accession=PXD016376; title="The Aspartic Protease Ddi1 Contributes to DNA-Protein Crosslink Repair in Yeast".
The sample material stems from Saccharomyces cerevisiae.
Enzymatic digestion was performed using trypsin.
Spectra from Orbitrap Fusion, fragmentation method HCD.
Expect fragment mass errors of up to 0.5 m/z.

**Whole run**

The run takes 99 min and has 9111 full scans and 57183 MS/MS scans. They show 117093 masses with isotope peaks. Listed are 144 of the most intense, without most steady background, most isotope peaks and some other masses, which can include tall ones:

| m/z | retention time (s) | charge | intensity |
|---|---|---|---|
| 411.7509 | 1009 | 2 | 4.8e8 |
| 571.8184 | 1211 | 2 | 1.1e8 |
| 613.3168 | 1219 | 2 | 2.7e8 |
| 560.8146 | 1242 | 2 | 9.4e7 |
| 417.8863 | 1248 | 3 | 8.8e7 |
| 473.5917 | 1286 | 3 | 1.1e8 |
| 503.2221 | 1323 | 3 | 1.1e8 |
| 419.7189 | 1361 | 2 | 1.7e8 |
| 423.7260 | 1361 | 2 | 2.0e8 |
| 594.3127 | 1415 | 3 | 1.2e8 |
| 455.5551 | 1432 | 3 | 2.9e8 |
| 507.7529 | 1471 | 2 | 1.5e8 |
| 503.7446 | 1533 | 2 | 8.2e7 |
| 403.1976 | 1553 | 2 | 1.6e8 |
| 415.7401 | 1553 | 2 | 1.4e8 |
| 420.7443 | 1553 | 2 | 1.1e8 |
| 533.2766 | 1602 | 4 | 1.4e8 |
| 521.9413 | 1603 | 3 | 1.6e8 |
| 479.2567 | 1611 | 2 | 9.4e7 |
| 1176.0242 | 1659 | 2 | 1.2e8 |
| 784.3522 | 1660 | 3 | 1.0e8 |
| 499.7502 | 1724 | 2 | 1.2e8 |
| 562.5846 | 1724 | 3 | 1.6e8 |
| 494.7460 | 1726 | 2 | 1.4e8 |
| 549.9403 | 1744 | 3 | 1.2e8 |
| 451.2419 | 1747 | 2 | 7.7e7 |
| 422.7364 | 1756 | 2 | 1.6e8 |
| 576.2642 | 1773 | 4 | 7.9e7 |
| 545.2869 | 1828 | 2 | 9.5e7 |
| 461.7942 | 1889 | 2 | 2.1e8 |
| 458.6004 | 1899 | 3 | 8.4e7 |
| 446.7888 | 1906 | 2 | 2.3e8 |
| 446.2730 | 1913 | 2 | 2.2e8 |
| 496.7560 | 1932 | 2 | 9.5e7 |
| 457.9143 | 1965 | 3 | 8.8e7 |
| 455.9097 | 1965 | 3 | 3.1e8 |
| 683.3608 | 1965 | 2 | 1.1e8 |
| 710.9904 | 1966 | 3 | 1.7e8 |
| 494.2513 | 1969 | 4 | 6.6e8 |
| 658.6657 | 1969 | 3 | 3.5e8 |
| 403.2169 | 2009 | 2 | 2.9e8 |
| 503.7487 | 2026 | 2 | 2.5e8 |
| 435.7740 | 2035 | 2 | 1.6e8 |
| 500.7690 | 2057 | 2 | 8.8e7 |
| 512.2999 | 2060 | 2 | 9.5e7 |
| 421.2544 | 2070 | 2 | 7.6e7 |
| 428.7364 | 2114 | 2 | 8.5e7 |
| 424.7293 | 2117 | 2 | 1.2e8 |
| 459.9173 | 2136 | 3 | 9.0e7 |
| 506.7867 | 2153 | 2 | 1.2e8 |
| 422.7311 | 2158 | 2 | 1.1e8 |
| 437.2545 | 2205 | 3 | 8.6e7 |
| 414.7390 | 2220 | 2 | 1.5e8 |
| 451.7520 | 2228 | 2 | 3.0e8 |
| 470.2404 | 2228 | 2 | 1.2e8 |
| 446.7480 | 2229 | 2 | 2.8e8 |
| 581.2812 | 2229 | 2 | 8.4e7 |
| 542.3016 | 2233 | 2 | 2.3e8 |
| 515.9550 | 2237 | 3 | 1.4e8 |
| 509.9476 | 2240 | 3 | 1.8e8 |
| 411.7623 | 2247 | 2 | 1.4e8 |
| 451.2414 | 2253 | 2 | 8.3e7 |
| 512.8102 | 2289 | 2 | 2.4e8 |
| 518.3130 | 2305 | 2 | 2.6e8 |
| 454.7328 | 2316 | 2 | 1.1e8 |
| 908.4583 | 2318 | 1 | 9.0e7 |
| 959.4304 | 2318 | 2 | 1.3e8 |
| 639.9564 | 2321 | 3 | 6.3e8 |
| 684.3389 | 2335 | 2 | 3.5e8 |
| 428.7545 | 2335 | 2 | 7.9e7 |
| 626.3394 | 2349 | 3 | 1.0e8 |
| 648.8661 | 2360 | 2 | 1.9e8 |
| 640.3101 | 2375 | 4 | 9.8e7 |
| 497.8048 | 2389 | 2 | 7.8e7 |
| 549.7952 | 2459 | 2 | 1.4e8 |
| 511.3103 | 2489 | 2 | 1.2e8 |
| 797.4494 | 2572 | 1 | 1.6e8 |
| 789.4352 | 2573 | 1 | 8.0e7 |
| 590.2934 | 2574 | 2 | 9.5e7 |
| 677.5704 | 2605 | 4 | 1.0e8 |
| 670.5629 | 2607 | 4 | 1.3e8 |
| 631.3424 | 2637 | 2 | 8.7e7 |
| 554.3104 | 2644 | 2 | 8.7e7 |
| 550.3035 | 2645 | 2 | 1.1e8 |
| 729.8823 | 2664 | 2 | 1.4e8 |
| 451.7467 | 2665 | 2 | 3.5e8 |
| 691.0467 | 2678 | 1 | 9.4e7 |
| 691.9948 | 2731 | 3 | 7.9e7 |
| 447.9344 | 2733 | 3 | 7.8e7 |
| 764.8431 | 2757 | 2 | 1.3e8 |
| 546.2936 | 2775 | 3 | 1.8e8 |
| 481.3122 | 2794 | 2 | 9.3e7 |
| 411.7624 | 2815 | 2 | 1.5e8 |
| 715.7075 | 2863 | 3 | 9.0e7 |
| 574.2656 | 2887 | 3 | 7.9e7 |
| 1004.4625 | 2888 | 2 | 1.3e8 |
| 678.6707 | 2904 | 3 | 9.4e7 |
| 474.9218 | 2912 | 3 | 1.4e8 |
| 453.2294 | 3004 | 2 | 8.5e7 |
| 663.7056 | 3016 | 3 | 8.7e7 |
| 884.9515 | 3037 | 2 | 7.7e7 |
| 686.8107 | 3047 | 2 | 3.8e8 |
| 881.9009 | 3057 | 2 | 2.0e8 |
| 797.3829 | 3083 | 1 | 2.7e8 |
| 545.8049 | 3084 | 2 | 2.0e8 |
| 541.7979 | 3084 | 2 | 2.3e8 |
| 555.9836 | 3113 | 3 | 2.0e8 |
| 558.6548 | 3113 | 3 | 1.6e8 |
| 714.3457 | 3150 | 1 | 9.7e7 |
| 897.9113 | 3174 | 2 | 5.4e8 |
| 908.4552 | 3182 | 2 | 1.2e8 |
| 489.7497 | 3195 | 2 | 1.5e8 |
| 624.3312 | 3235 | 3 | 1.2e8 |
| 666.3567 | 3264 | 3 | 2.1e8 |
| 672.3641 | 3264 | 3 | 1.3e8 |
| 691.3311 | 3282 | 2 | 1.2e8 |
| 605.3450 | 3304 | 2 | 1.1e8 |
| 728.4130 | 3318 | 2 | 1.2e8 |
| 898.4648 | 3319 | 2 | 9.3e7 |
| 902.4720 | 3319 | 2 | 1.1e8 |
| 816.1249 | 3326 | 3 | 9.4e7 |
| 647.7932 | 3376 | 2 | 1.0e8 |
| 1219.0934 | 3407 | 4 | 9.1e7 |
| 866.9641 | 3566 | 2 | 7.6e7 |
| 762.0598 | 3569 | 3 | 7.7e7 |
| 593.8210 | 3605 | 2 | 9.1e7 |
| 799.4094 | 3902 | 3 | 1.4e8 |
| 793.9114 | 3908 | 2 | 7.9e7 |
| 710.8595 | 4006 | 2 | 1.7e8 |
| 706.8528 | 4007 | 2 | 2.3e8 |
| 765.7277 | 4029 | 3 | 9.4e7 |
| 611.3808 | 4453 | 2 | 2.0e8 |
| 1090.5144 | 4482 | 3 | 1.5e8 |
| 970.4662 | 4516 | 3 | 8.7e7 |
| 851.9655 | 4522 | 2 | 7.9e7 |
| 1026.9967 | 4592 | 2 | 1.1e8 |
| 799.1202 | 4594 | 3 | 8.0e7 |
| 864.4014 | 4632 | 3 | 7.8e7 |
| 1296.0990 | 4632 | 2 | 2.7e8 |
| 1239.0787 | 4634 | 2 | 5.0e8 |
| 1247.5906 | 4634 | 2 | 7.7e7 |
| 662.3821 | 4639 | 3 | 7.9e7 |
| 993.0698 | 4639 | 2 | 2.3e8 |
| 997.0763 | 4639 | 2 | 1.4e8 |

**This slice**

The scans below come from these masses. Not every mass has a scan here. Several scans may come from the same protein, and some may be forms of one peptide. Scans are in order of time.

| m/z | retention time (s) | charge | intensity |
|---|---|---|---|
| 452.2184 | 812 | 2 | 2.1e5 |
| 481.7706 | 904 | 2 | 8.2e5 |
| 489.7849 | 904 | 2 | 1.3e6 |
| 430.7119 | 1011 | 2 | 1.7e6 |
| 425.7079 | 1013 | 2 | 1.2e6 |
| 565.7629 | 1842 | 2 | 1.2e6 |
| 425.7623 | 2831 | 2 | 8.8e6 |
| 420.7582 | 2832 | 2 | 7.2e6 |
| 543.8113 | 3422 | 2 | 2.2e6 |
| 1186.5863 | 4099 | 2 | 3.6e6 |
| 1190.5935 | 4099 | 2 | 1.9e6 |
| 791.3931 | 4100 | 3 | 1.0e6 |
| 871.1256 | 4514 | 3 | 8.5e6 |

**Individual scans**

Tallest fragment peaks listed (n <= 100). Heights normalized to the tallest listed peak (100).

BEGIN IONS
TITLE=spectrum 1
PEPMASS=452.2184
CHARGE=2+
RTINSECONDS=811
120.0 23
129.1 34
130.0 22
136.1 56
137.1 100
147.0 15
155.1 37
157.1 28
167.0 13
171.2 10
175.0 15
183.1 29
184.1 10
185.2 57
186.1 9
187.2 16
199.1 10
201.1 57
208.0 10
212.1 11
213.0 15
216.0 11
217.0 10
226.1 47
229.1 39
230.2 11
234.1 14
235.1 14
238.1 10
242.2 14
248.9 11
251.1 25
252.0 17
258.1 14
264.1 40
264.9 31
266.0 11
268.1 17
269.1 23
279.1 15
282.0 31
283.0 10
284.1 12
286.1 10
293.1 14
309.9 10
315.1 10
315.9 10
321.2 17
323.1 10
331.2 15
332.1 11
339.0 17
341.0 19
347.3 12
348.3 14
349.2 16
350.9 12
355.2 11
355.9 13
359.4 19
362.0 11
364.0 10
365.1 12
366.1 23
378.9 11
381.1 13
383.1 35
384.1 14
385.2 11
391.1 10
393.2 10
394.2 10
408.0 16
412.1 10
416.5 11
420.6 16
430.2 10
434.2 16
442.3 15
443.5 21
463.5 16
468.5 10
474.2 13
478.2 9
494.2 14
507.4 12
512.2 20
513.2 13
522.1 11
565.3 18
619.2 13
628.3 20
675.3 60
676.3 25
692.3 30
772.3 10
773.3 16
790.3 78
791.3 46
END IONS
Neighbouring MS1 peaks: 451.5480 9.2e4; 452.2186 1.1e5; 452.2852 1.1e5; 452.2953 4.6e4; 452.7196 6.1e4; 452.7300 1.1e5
Explained peaks: y1 at 155.1 | y2 at 269.1 | y3 at 383.1 | y4 at 512.2 | y5 at 675.3 | y6 at 790.3 | b2 at 229.1 | y1-H2O at 137.1 | y3-NH3 at 366.1 | a2 at 201.1 | Y immonium at 136.1 | y5 M+1 at 676.3 | y6 M+1 at 791.3
Leading candidate: IDYENNK(+8) 99%

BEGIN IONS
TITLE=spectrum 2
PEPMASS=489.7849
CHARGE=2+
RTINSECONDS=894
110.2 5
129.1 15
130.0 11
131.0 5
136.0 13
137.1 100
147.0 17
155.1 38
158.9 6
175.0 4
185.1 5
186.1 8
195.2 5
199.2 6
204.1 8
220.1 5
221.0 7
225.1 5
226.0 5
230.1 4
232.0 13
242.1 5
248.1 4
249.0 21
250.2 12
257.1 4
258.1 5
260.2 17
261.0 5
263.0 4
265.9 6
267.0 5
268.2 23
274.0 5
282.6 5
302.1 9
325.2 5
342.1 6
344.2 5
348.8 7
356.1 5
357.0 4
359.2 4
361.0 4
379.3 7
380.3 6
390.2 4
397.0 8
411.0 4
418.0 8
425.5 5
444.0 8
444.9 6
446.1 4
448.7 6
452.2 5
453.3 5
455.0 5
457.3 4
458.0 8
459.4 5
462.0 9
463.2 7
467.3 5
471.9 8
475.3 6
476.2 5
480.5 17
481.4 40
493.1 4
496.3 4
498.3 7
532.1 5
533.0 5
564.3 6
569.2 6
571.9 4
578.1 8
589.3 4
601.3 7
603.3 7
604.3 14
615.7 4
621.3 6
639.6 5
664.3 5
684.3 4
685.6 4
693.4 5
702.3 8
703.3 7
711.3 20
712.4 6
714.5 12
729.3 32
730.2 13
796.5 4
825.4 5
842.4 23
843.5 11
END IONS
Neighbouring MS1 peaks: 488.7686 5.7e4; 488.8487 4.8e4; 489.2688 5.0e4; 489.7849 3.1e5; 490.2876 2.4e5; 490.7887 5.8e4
Explained peaks: y1 at 155.1 | y2 at 268.2 | y4 at 498.3 | y5 at 569.2 | y6 at 729.3 | y7 at 842.4 | b6 at 711.3 | y1-H2O at 137.1 | y7-NH3 at 825.4 | b5-H2O at 564.3 | b6-H2O at 693.4 | precursor-H2O++ at 480.5 | y6 M+1 at 730.2 | y7 M+1 at 843.5
Leading candidate: K(+8)LC(cam)ATELK(+8) 99%

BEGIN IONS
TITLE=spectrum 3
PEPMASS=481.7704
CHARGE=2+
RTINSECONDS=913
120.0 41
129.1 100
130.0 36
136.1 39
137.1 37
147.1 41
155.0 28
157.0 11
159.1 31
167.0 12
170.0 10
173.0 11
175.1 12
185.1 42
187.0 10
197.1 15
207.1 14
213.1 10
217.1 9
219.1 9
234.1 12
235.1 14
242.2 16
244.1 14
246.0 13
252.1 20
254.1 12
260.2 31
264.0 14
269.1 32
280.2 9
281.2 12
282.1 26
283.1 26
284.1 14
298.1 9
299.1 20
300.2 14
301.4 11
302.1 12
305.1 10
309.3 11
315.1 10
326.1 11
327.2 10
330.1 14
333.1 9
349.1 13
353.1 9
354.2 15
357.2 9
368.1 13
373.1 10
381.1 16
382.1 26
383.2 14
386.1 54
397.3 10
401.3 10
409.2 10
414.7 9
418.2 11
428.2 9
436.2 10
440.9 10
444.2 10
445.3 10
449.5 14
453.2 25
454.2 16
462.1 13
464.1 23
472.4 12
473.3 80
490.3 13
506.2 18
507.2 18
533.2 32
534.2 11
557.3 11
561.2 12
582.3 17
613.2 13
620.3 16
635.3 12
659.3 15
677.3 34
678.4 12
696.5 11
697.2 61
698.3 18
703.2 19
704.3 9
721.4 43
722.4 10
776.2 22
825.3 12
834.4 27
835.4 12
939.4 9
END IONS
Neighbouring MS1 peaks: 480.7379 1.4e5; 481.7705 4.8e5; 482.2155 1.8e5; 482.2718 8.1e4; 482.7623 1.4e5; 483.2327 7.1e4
Explained peaks: y1 at 147.1 | y2 at 260.2 | y4 at 490.3 | y5 at 561.2 | y6 at 721.4 | y7 at 834.4 | b2 at 242.2 | y1-H2O at 129.1 | b5-NH3 at 557.3 | y6 M+1 at 722.4 | y7 M+1 at 835.4
Leading candidate: KLC(cam)ATELK 99%

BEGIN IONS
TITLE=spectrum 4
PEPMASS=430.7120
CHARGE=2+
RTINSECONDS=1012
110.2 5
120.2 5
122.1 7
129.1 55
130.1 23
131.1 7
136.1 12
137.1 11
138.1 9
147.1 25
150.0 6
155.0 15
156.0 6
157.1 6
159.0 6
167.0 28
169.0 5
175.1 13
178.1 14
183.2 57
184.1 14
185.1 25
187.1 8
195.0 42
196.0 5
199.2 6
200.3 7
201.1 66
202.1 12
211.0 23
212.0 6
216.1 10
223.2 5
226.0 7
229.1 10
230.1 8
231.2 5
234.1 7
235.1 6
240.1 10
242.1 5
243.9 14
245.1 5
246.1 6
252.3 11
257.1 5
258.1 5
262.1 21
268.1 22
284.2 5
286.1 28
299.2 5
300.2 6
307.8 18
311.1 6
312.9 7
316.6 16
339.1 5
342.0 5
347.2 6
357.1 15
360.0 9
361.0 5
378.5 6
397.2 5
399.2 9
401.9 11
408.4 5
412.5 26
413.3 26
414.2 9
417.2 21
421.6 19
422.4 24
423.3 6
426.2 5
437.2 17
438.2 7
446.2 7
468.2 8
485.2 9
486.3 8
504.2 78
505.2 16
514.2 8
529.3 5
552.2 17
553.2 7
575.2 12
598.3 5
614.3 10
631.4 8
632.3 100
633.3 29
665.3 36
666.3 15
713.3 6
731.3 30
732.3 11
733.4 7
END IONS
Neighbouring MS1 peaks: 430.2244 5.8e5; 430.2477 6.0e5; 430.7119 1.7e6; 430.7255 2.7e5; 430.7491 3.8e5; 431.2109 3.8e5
Explained peaks: y1 at 185.1 | y3 at 417.2 | y4 at 504.2 | y6 at 632.3 | y6++ at 316.6 | y7 at 731.3 | b2 at 229.1 | b4 at 357.1 | y1-H2O at 167.0 | y3-H2O at 399.2 | y6-H2O at 614.3 | y7-H2O at 713.3 | b2-H2O at 211.0 | b4-H2O at 339.1 | b5-H2O at 426.2 | a2 at 201.1 | a3 at 258.1 | b3-H2O or y2-H2O at 268.1 | y2 or b3 at 286.1 | b6 or y5 at 575.2 | precursor-H2O++ at 421.6 | y4 M+1 at 505.2 | y6 M+1 at 633.3 | y7 M+1 at 732.3
Leading candidate: EVGASMTR(+10) 98%

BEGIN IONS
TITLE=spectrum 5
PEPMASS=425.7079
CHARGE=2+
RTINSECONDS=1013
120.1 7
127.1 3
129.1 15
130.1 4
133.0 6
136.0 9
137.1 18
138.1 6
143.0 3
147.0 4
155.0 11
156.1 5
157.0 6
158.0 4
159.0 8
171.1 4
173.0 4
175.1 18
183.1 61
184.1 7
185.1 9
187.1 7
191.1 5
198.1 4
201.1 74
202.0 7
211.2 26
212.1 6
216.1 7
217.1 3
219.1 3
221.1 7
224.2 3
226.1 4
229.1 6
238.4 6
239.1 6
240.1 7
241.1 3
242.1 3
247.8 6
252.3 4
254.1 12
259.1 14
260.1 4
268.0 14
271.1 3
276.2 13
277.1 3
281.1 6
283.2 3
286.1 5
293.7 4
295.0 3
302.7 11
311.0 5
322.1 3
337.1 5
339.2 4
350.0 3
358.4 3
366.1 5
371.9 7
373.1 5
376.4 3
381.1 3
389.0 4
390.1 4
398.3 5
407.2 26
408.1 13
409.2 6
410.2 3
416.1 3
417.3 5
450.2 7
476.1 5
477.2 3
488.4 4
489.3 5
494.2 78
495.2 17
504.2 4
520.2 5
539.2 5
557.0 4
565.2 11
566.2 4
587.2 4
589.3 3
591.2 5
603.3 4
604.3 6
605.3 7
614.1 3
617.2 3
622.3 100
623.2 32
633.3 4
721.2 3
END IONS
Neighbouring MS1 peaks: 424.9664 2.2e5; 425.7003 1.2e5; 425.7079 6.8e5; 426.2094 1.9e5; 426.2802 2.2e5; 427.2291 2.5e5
Compared with scan 4, the neutral mass is about 10.01 Da lighter. Recurring here: scan 4's b2. Moved by the same mass: scan 4's y1 to 175.1, y3 to 407.2, y4 to 494.2, y6 to 622.3.
Explained peaks: y1 at 175.1 | y2 at 276.2 | y3 at 407.2 | y4 at 494.2 | y5 at 565.2 | y6 at 622.3 | b2 at 229.1 | b3 at 286.1 | y2-NH3 at 259.1 | y6-H2O at 604.3 | y6-NH3 at 605.3 | y6-H2O++ at 302.7 | b2-H2O at 211.2 | b3-H2O at 268.0 | a2 at 201.1 | y4 M+1 at 495.2 | y5 M+1 at 566.2 | y6 M+1 at 623.2
Leading candidate: EVGASMTR 99%

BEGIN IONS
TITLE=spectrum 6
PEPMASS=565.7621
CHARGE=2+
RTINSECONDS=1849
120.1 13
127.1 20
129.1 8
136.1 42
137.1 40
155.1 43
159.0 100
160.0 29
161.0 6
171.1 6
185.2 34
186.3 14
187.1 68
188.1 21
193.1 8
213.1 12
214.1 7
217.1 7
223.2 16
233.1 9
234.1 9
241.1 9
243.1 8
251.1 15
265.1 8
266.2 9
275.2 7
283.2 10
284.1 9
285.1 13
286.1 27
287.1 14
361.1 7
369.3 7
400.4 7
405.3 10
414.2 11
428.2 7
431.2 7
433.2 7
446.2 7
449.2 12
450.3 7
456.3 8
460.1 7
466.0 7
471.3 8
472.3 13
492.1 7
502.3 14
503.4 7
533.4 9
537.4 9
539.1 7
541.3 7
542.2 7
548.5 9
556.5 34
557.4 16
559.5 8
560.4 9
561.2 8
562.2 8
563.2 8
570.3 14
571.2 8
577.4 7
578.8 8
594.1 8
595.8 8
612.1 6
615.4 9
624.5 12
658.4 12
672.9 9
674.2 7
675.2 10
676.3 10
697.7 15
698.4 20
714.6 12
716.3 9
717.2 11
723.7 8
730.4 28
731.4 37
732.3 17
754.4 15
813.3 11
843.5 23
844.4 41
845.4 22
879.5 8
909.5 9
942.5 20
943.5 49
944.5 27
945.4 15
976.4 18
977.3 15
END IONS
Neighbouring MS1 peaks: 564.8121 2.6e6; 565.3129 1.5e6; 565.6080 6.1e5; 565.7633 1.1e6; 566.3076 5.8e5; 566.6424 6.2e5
Explained peaks: y2 at 283.2 | y3 at 414.2 | y5 at 698.4 | y6 at 813.3 | y8++ at 537.4 | b4 at 433.2 | b5 at 570.3 | b6 at 717.2 | y2-NH3 at 266.2 | a2 at 127.1 | a5 at 542.2 | y1 or b2 at 155.1 | y7 or b8 at 976.4 | precursor-H2O++ at 556.5 | F immonium at 120.1 | Y immonium at 136.1
Leading candidate: GPYDHFMQK(+8) 99%

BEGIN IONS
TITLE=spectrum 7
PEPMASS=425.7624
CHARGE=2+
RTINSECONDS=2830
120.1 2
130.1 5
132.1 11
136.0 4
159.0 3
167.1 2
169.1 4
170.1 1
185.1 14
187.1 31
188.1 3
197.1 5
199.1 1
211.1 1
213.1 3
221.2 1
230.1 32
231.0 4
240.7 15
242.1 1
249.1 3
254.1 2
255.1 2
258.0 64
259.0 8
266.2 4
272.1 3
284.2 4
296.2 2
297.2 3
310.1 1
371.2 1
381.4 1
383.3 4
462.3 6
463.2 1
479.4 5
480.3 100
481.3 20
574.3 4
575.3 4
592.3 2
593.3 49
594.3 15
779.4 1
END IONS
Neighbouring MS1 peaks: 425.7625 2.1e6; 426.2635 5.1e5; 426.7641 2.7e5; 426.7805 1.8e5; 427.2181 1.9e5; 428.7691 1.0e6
Explained peaks: y1 at 185.1 | y2 at 284.2 | y3 at 383.3 | y4 at 480.3 | y4++ at 240.7 | y5 at 593.3 | y5++ at 297.2 | b2 at 258.0 | y2-H2O at 266.2 | y4-H2O at 462.3 | a2 at 230.1 | W immonium at 159.0 | y4 M+1 at 481.3 | y5 M+1 at 594.3
Leading candidate: AWLPVVR(+10) 99%

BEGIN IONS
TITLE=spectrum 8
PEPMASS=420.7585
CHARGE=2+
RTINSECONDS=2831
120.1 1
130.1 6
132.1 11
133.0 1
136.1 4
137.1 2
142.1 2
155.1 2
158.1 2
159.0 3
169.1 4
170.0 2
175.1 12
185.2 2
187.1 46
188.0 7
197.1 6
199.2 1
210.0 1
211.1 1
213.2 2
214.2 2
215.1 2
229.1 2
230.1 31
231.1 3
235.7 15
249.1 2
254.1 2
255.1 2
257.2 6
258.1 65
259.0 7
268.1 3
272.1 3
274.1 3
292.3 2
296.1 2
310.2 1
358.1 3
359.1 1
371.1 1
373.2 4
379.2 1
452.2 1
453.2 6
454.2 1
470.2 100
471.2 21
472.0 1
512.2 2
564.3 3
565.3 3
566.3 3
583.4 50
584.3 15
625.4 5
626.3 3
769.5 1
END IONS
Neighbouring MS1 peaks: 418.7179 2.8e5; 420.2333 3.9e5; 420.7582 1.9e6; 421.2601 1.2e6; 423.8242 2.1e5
Compared with scan 7, the neutral mass is about 10.01 Da lighter. The peaks in common include scan 7's b2. Shifted by that mass, divided by the ion's charge: that scan's y1 to 175.1, y2 to 274.1, y3 to 373.2, y4 to 470.2, y4++ to 235.7.
Explained peaks: y1 at 175.1 | y2 at 274.1 | y3 at 373.2 | y4 at 470.2 | y4++ at 235.7 | y5 at 583.4 | b2 at 258.1 | y2-NH3 at 257.2 | y4-NH3 at 453.2 | y5-NH3 at 566.3 | a2 at 230.1 | W immonium at 159.0 | y4-NH3 M+1 at 454.2 | y4 M+1 at 471.2 | y5 M+1 at 584.3
Leading candidate: AWLPVVR 99%

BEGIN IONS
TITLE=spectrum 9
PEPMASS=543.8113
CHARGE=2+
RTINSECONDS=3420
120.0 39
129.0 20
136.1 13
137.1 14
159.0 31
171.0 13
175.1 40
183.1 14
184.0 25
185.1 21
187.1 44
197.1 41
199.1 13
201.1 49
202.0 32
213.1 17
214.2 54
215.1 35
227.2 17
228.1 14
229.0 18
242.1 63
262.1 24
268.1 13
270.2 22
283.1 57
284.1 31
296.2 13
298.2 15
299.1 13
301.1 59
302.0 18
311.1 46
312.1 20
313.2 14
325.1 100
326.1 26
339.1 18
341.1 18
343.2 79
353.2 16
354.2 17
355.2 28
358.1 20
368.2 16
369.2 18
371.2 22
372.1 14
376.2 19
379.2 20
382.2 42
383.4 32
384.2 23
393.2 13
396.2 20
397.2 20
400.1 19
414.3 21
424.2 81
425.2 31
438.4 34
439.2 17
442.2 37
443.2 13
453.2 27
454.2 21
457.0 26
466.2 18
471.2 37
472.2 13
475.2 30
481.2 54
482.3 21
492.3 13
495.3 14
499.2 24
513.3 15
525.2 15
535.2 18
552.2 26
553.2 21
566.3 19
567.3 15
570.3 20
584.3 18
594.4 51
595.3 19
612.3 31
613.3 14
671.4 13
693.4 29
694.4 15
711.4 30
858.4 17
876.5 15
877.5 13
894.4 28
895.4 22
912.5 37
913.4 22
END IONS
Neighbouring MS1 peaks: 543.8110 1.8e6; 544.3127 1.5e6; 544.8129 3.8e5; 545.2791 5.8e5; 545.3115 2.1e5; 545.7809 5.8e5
Explained peaks: y2 at 175.1 | y3 at 262.1 | y4 at 376.2 | y5 at 475.2 | b2 at 129.0 | b3 at 242.1 | b4 at 343.2 | b5 at 442.2 | b6 at 499.2 | b7 at 612.3 | b8 at 711.4 | b10 at 912.5 | y4-H2O at 358.1 | y6-H2O at 570.3 | b4-H2O at 325.1 | b5-H2O at 424.2 | b7-H2O at 594.4 | b8-H2O at 693.4 | a3 at 214.2 | a5 at 414.3 | b5-H2O M+1 at 425.2 | b5 M+1 at 443.2 | b7-H2O M+1 at 595.3 | b7 M+1 at 613.3 | b8-H2O M+1 at 694.4 | b10 M+1 at 913.4
Leading candidate: GALTVGIVNSVG 99%

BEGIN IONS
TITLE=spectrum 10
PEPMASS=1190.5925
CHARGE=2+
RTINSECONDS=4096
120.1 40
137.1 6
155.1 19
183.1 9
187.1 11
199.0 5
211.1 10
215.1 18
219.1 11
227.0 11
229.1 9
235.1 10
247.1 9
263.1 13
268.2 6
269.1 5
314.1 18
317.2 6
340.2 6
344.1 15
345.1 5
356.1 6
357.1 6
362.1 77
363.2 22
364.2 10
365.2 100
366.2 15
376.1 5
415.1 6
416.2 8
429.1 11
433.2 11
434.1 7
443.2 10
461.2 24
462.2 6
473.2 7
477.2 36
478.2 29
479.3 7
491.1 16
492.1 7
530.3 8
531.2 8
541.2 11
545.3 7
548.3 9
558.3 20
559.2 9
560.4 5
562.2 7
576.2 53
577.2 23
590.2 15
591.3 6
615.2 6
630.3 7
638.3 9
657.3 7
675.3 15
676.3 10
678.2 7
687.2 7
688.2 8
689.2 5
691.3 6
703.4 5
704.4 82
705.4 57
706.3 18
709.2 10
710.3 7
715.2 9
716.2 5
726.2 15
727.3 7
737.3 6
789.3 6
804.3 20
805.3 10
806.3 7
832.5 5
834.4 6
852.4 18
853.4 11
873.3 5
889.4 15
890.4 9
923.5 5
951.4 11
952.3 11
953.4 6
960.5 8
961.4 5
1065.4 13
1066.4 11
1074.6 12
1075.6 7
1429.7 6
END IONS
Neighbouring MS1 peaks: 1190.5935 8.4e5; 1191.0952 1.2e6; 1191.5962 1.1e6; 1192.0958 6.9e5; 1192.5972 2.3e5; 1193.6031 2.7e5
Explained peaks: y1 at 155.1 | y2 at 268.2 | y3 at 365.2 | y6 at 704.4 | y7 at 832.5 | y8 at 889.4 | y9 at 960.5 | y10 at 1074.6 | y13 at 1429.7 | y13++ at 715.2 | b2 at 215.1 | b3 at 362.1 | b4 at 461.2 | b5 at 576.2 | b6 at 675.3 | b7 at 804.3 | b8 at 951.4 | y1-H2O at 137.1 | b3-H2O at 344.1 | b4-H2O at 443.2 | b5-H2O at 558.3 | b6-H2O at 657.3 | a2 at 187.1 | a4 at 433.2 | a5 at 548.3 | a8 at 923.5 | F immonium at 120.1 | b3 M+1 at 363.2 | y3 M+1 at 366.2 | b4 M+1 at 462.2 | b5-H2O M+1 at 559.2 | b5 M+1 at 577.2 | b7 M+1 at 805.3 | y8 M+1 at 890.4 | y9 M+1 at 961.4 | y10 M+1 at 1075.6
Leading candidate: VDFVDVEFPEENAGQPEIPLK(+8) 99%

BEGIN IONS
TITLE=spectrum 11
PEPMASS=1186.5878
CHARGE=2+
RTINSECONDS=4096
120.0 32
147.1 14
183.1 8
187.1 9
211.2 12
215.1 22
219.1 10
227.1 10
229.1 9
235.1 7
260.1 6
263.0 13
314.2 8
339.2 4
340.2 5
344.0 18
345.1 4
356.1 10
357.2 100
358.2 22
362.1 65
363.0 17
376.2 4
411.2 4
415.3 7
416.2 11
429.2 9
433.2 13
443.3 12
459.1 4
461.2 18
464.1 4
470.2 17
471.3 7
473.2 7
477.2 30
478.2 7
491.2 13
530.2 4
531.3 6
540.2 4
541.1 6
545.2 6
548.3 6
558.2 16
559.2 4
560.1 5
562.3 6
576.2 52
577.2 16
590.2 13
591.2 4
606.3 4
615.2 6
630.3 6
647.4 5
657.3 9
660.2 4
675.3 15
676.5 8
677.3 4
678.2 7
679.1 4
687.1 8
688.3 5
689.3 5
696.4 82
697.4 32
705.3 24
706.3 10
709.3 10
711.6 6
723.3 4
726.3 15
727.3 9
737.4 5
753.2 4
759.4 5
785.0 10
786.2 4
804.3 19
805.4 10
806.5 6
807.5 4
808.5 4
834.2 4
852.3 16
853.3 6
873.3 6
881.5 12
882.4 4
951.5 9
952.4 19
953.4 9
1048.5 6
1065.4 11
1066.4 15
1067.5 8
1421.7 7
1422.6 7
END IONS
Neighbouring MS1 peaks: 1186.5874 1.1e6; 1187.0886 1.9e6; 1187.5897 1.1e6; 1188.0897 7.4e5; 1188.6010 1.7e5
Against scan 10, the neutral mass is about 8.01 Da lighter. Shared peaks include scan 10's b2, b3, b4, b5, b6, b7 and b8. Moved by the same mass: that scan's y1 to 147.1, y2 to 260.1, y3 to 357.2, y6 to 696.4, y8 to 881.5.
Explained peaks: y1 at 147.1 | y2 at 260.1 | y3 at 357.2 | y4 at 470.2 | y6 at 696.4 | y8 at 881.5 | y9 at 952.4 | y10 at 1066.4 | y13 at 1421.7 | y14++ at 785.0 | b2 at 215.1 | b3 at 362.1 | b4 at 461.2 | b5 at 576.2 | b6 at 675.3 | b7 at 804.3 | b8 at 951.5 | b9 at 1048.5 | y3-H2O at 339.2 | y3-NH3 at 340.2 | b3-H2O at 344.0 | b4-H2O at 443.3 | b5-H2O at 558.2 | b6-H2O at 657.3 | a2 at 187.1 | a4 at 433.2 | a5 at 548.3 | a6 at 647.4 | F immonium at 120.0 | y3 M+1 at 358.2 | b3 M+1 at 363.0 | y4 M+1 at 471.3 | b5 M+1 at 577.2 | b6 M+1 at 676.5 | y6 M+1 at 697.4 | b7 M+1 at 805.4 | y8 M+1 at 882.4 | y9 M+1 at 953.4 | y10 M+1 at 1067.5 | y13 M+1 at 1422.6
Leading candidate: VDFVDVEFPEENAGQPEIPLK 99%

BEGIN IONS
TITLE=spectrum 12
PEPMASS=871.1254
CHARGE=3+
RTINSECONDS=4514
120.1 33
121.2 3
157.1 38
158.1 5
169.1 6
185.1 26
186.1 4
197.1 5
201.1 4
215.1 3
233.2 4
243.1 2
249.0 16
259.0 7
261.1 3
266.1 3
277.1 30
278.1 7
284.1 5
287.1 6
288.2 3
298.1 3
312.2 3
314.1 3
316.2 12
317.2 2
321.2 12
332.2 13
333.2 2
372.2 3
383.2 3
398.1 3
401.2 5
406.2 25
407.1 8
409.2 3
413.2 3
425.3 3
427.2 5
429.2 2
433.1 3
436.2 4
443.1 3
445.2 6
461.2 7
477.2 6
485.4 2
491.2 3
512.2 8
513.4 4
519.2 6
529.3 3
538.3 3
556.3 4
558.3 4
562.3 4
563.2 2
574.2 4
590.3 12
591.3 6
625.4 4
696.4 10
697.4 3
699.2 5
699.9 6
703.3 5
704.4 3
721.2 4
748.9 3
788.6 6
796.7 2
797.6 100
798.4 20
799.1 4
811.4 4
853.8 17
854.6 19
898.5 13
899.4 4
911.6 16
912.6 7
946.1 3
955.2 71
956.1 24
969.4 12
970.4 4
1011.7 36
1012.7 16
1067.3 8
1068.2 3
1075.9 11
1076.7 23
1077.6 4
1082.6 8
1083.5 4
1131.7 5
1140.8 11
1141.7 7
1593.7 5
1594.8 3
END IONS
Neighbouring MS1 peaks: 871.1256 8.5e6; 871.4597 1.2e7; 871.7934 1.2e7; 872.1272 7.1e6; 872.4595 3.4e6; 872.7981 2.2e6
Explained peaks: y2 at 321.2 | y3 at 436.2 | y5 at 696.4 | y6 at 811.4 | y6++ at 406.2 | y7 at 898.5 | y8 at 969.4 | y9 at 1082.6 | y13++ at 748.9 | y14 at 1593.7 | y14++ at 797.6 | y15++ at 853.8 | y16++ at 911.6 | y17++ at 955.2 | y18++ at 1011.7 | y19++ at 1075.9 | y20++ at 1140.8 | b2 at 185.1 | b3 at 332.2 | b4 at 461.2 | b5 at 590.3 | b6 at 703.3 | b3-H2O at 314.1 | a2 at 157.1 | a5 at 562.3 | F immonium at 120.1 | b5 M+1 at 591.3 | y5 M+1 at 697.4 | b6 M+1 at 704.4 | y7 M+1 at 899.4 | y8 M+1 at 970.4 | y9 M+1 at 1083.5 | y14 M+1 at 1594.8
Leading candidate: AIFEELSDIPVSVELASDFLDR(+10)K(+8) 99%

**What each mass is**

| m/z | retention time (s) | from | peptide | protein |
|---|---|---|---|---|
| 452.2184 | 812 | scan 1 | IDYENNK(+8) | GFA1 |
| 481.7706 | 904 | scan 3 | KLC(cam)ATELK | GFA1 |
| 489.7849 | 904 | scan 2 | K(+8)LC(cam)ATELK(+8) | GFA1 |
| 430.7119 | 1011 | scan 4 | EVGASMTR(+10) | GFA1 |
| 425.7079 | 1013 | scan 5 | EVGASMTR | GFA1 |
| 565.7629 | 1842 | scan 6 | GPYDHFMQK(+8) | GFA1 |
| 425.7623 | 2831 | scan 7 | AWLPVVR(+10) | GFA1 |
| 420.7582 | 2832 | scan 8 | AWLPVVR | GFA1 |
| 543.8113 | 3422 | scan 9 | GALTVGIVNSVG | GFA1 |
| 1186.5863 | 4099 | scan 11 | VDFVDVEFPEENAGQPEIPLK | GFA1 |
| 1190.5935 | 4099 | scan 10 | VDFVDVEFPEENAGQPEIPLK(+8) | GFA1 |
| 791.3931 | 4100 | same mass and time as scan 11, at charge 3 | VDFVDVEFPEENAGQPEIPLK | GFA1 |
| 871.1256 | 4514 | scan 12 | AIFEELSDIPVSVELASDFLDR(+10)K(+8) | GFA1 |

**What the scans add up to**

- Scans 1, 2, 3, 4, 5, 6, 7, 8, 9, 10, 11 and 12: 8 peptides of Glutamine--fructose-6-phosphate aminotransferase [isomerizing] (GFA1, P14742). These scans cover residues 213-233, 328-335, 350-358, 375-381, 389-395, 417-439, 471-482 and 560-567 of its 717 residues.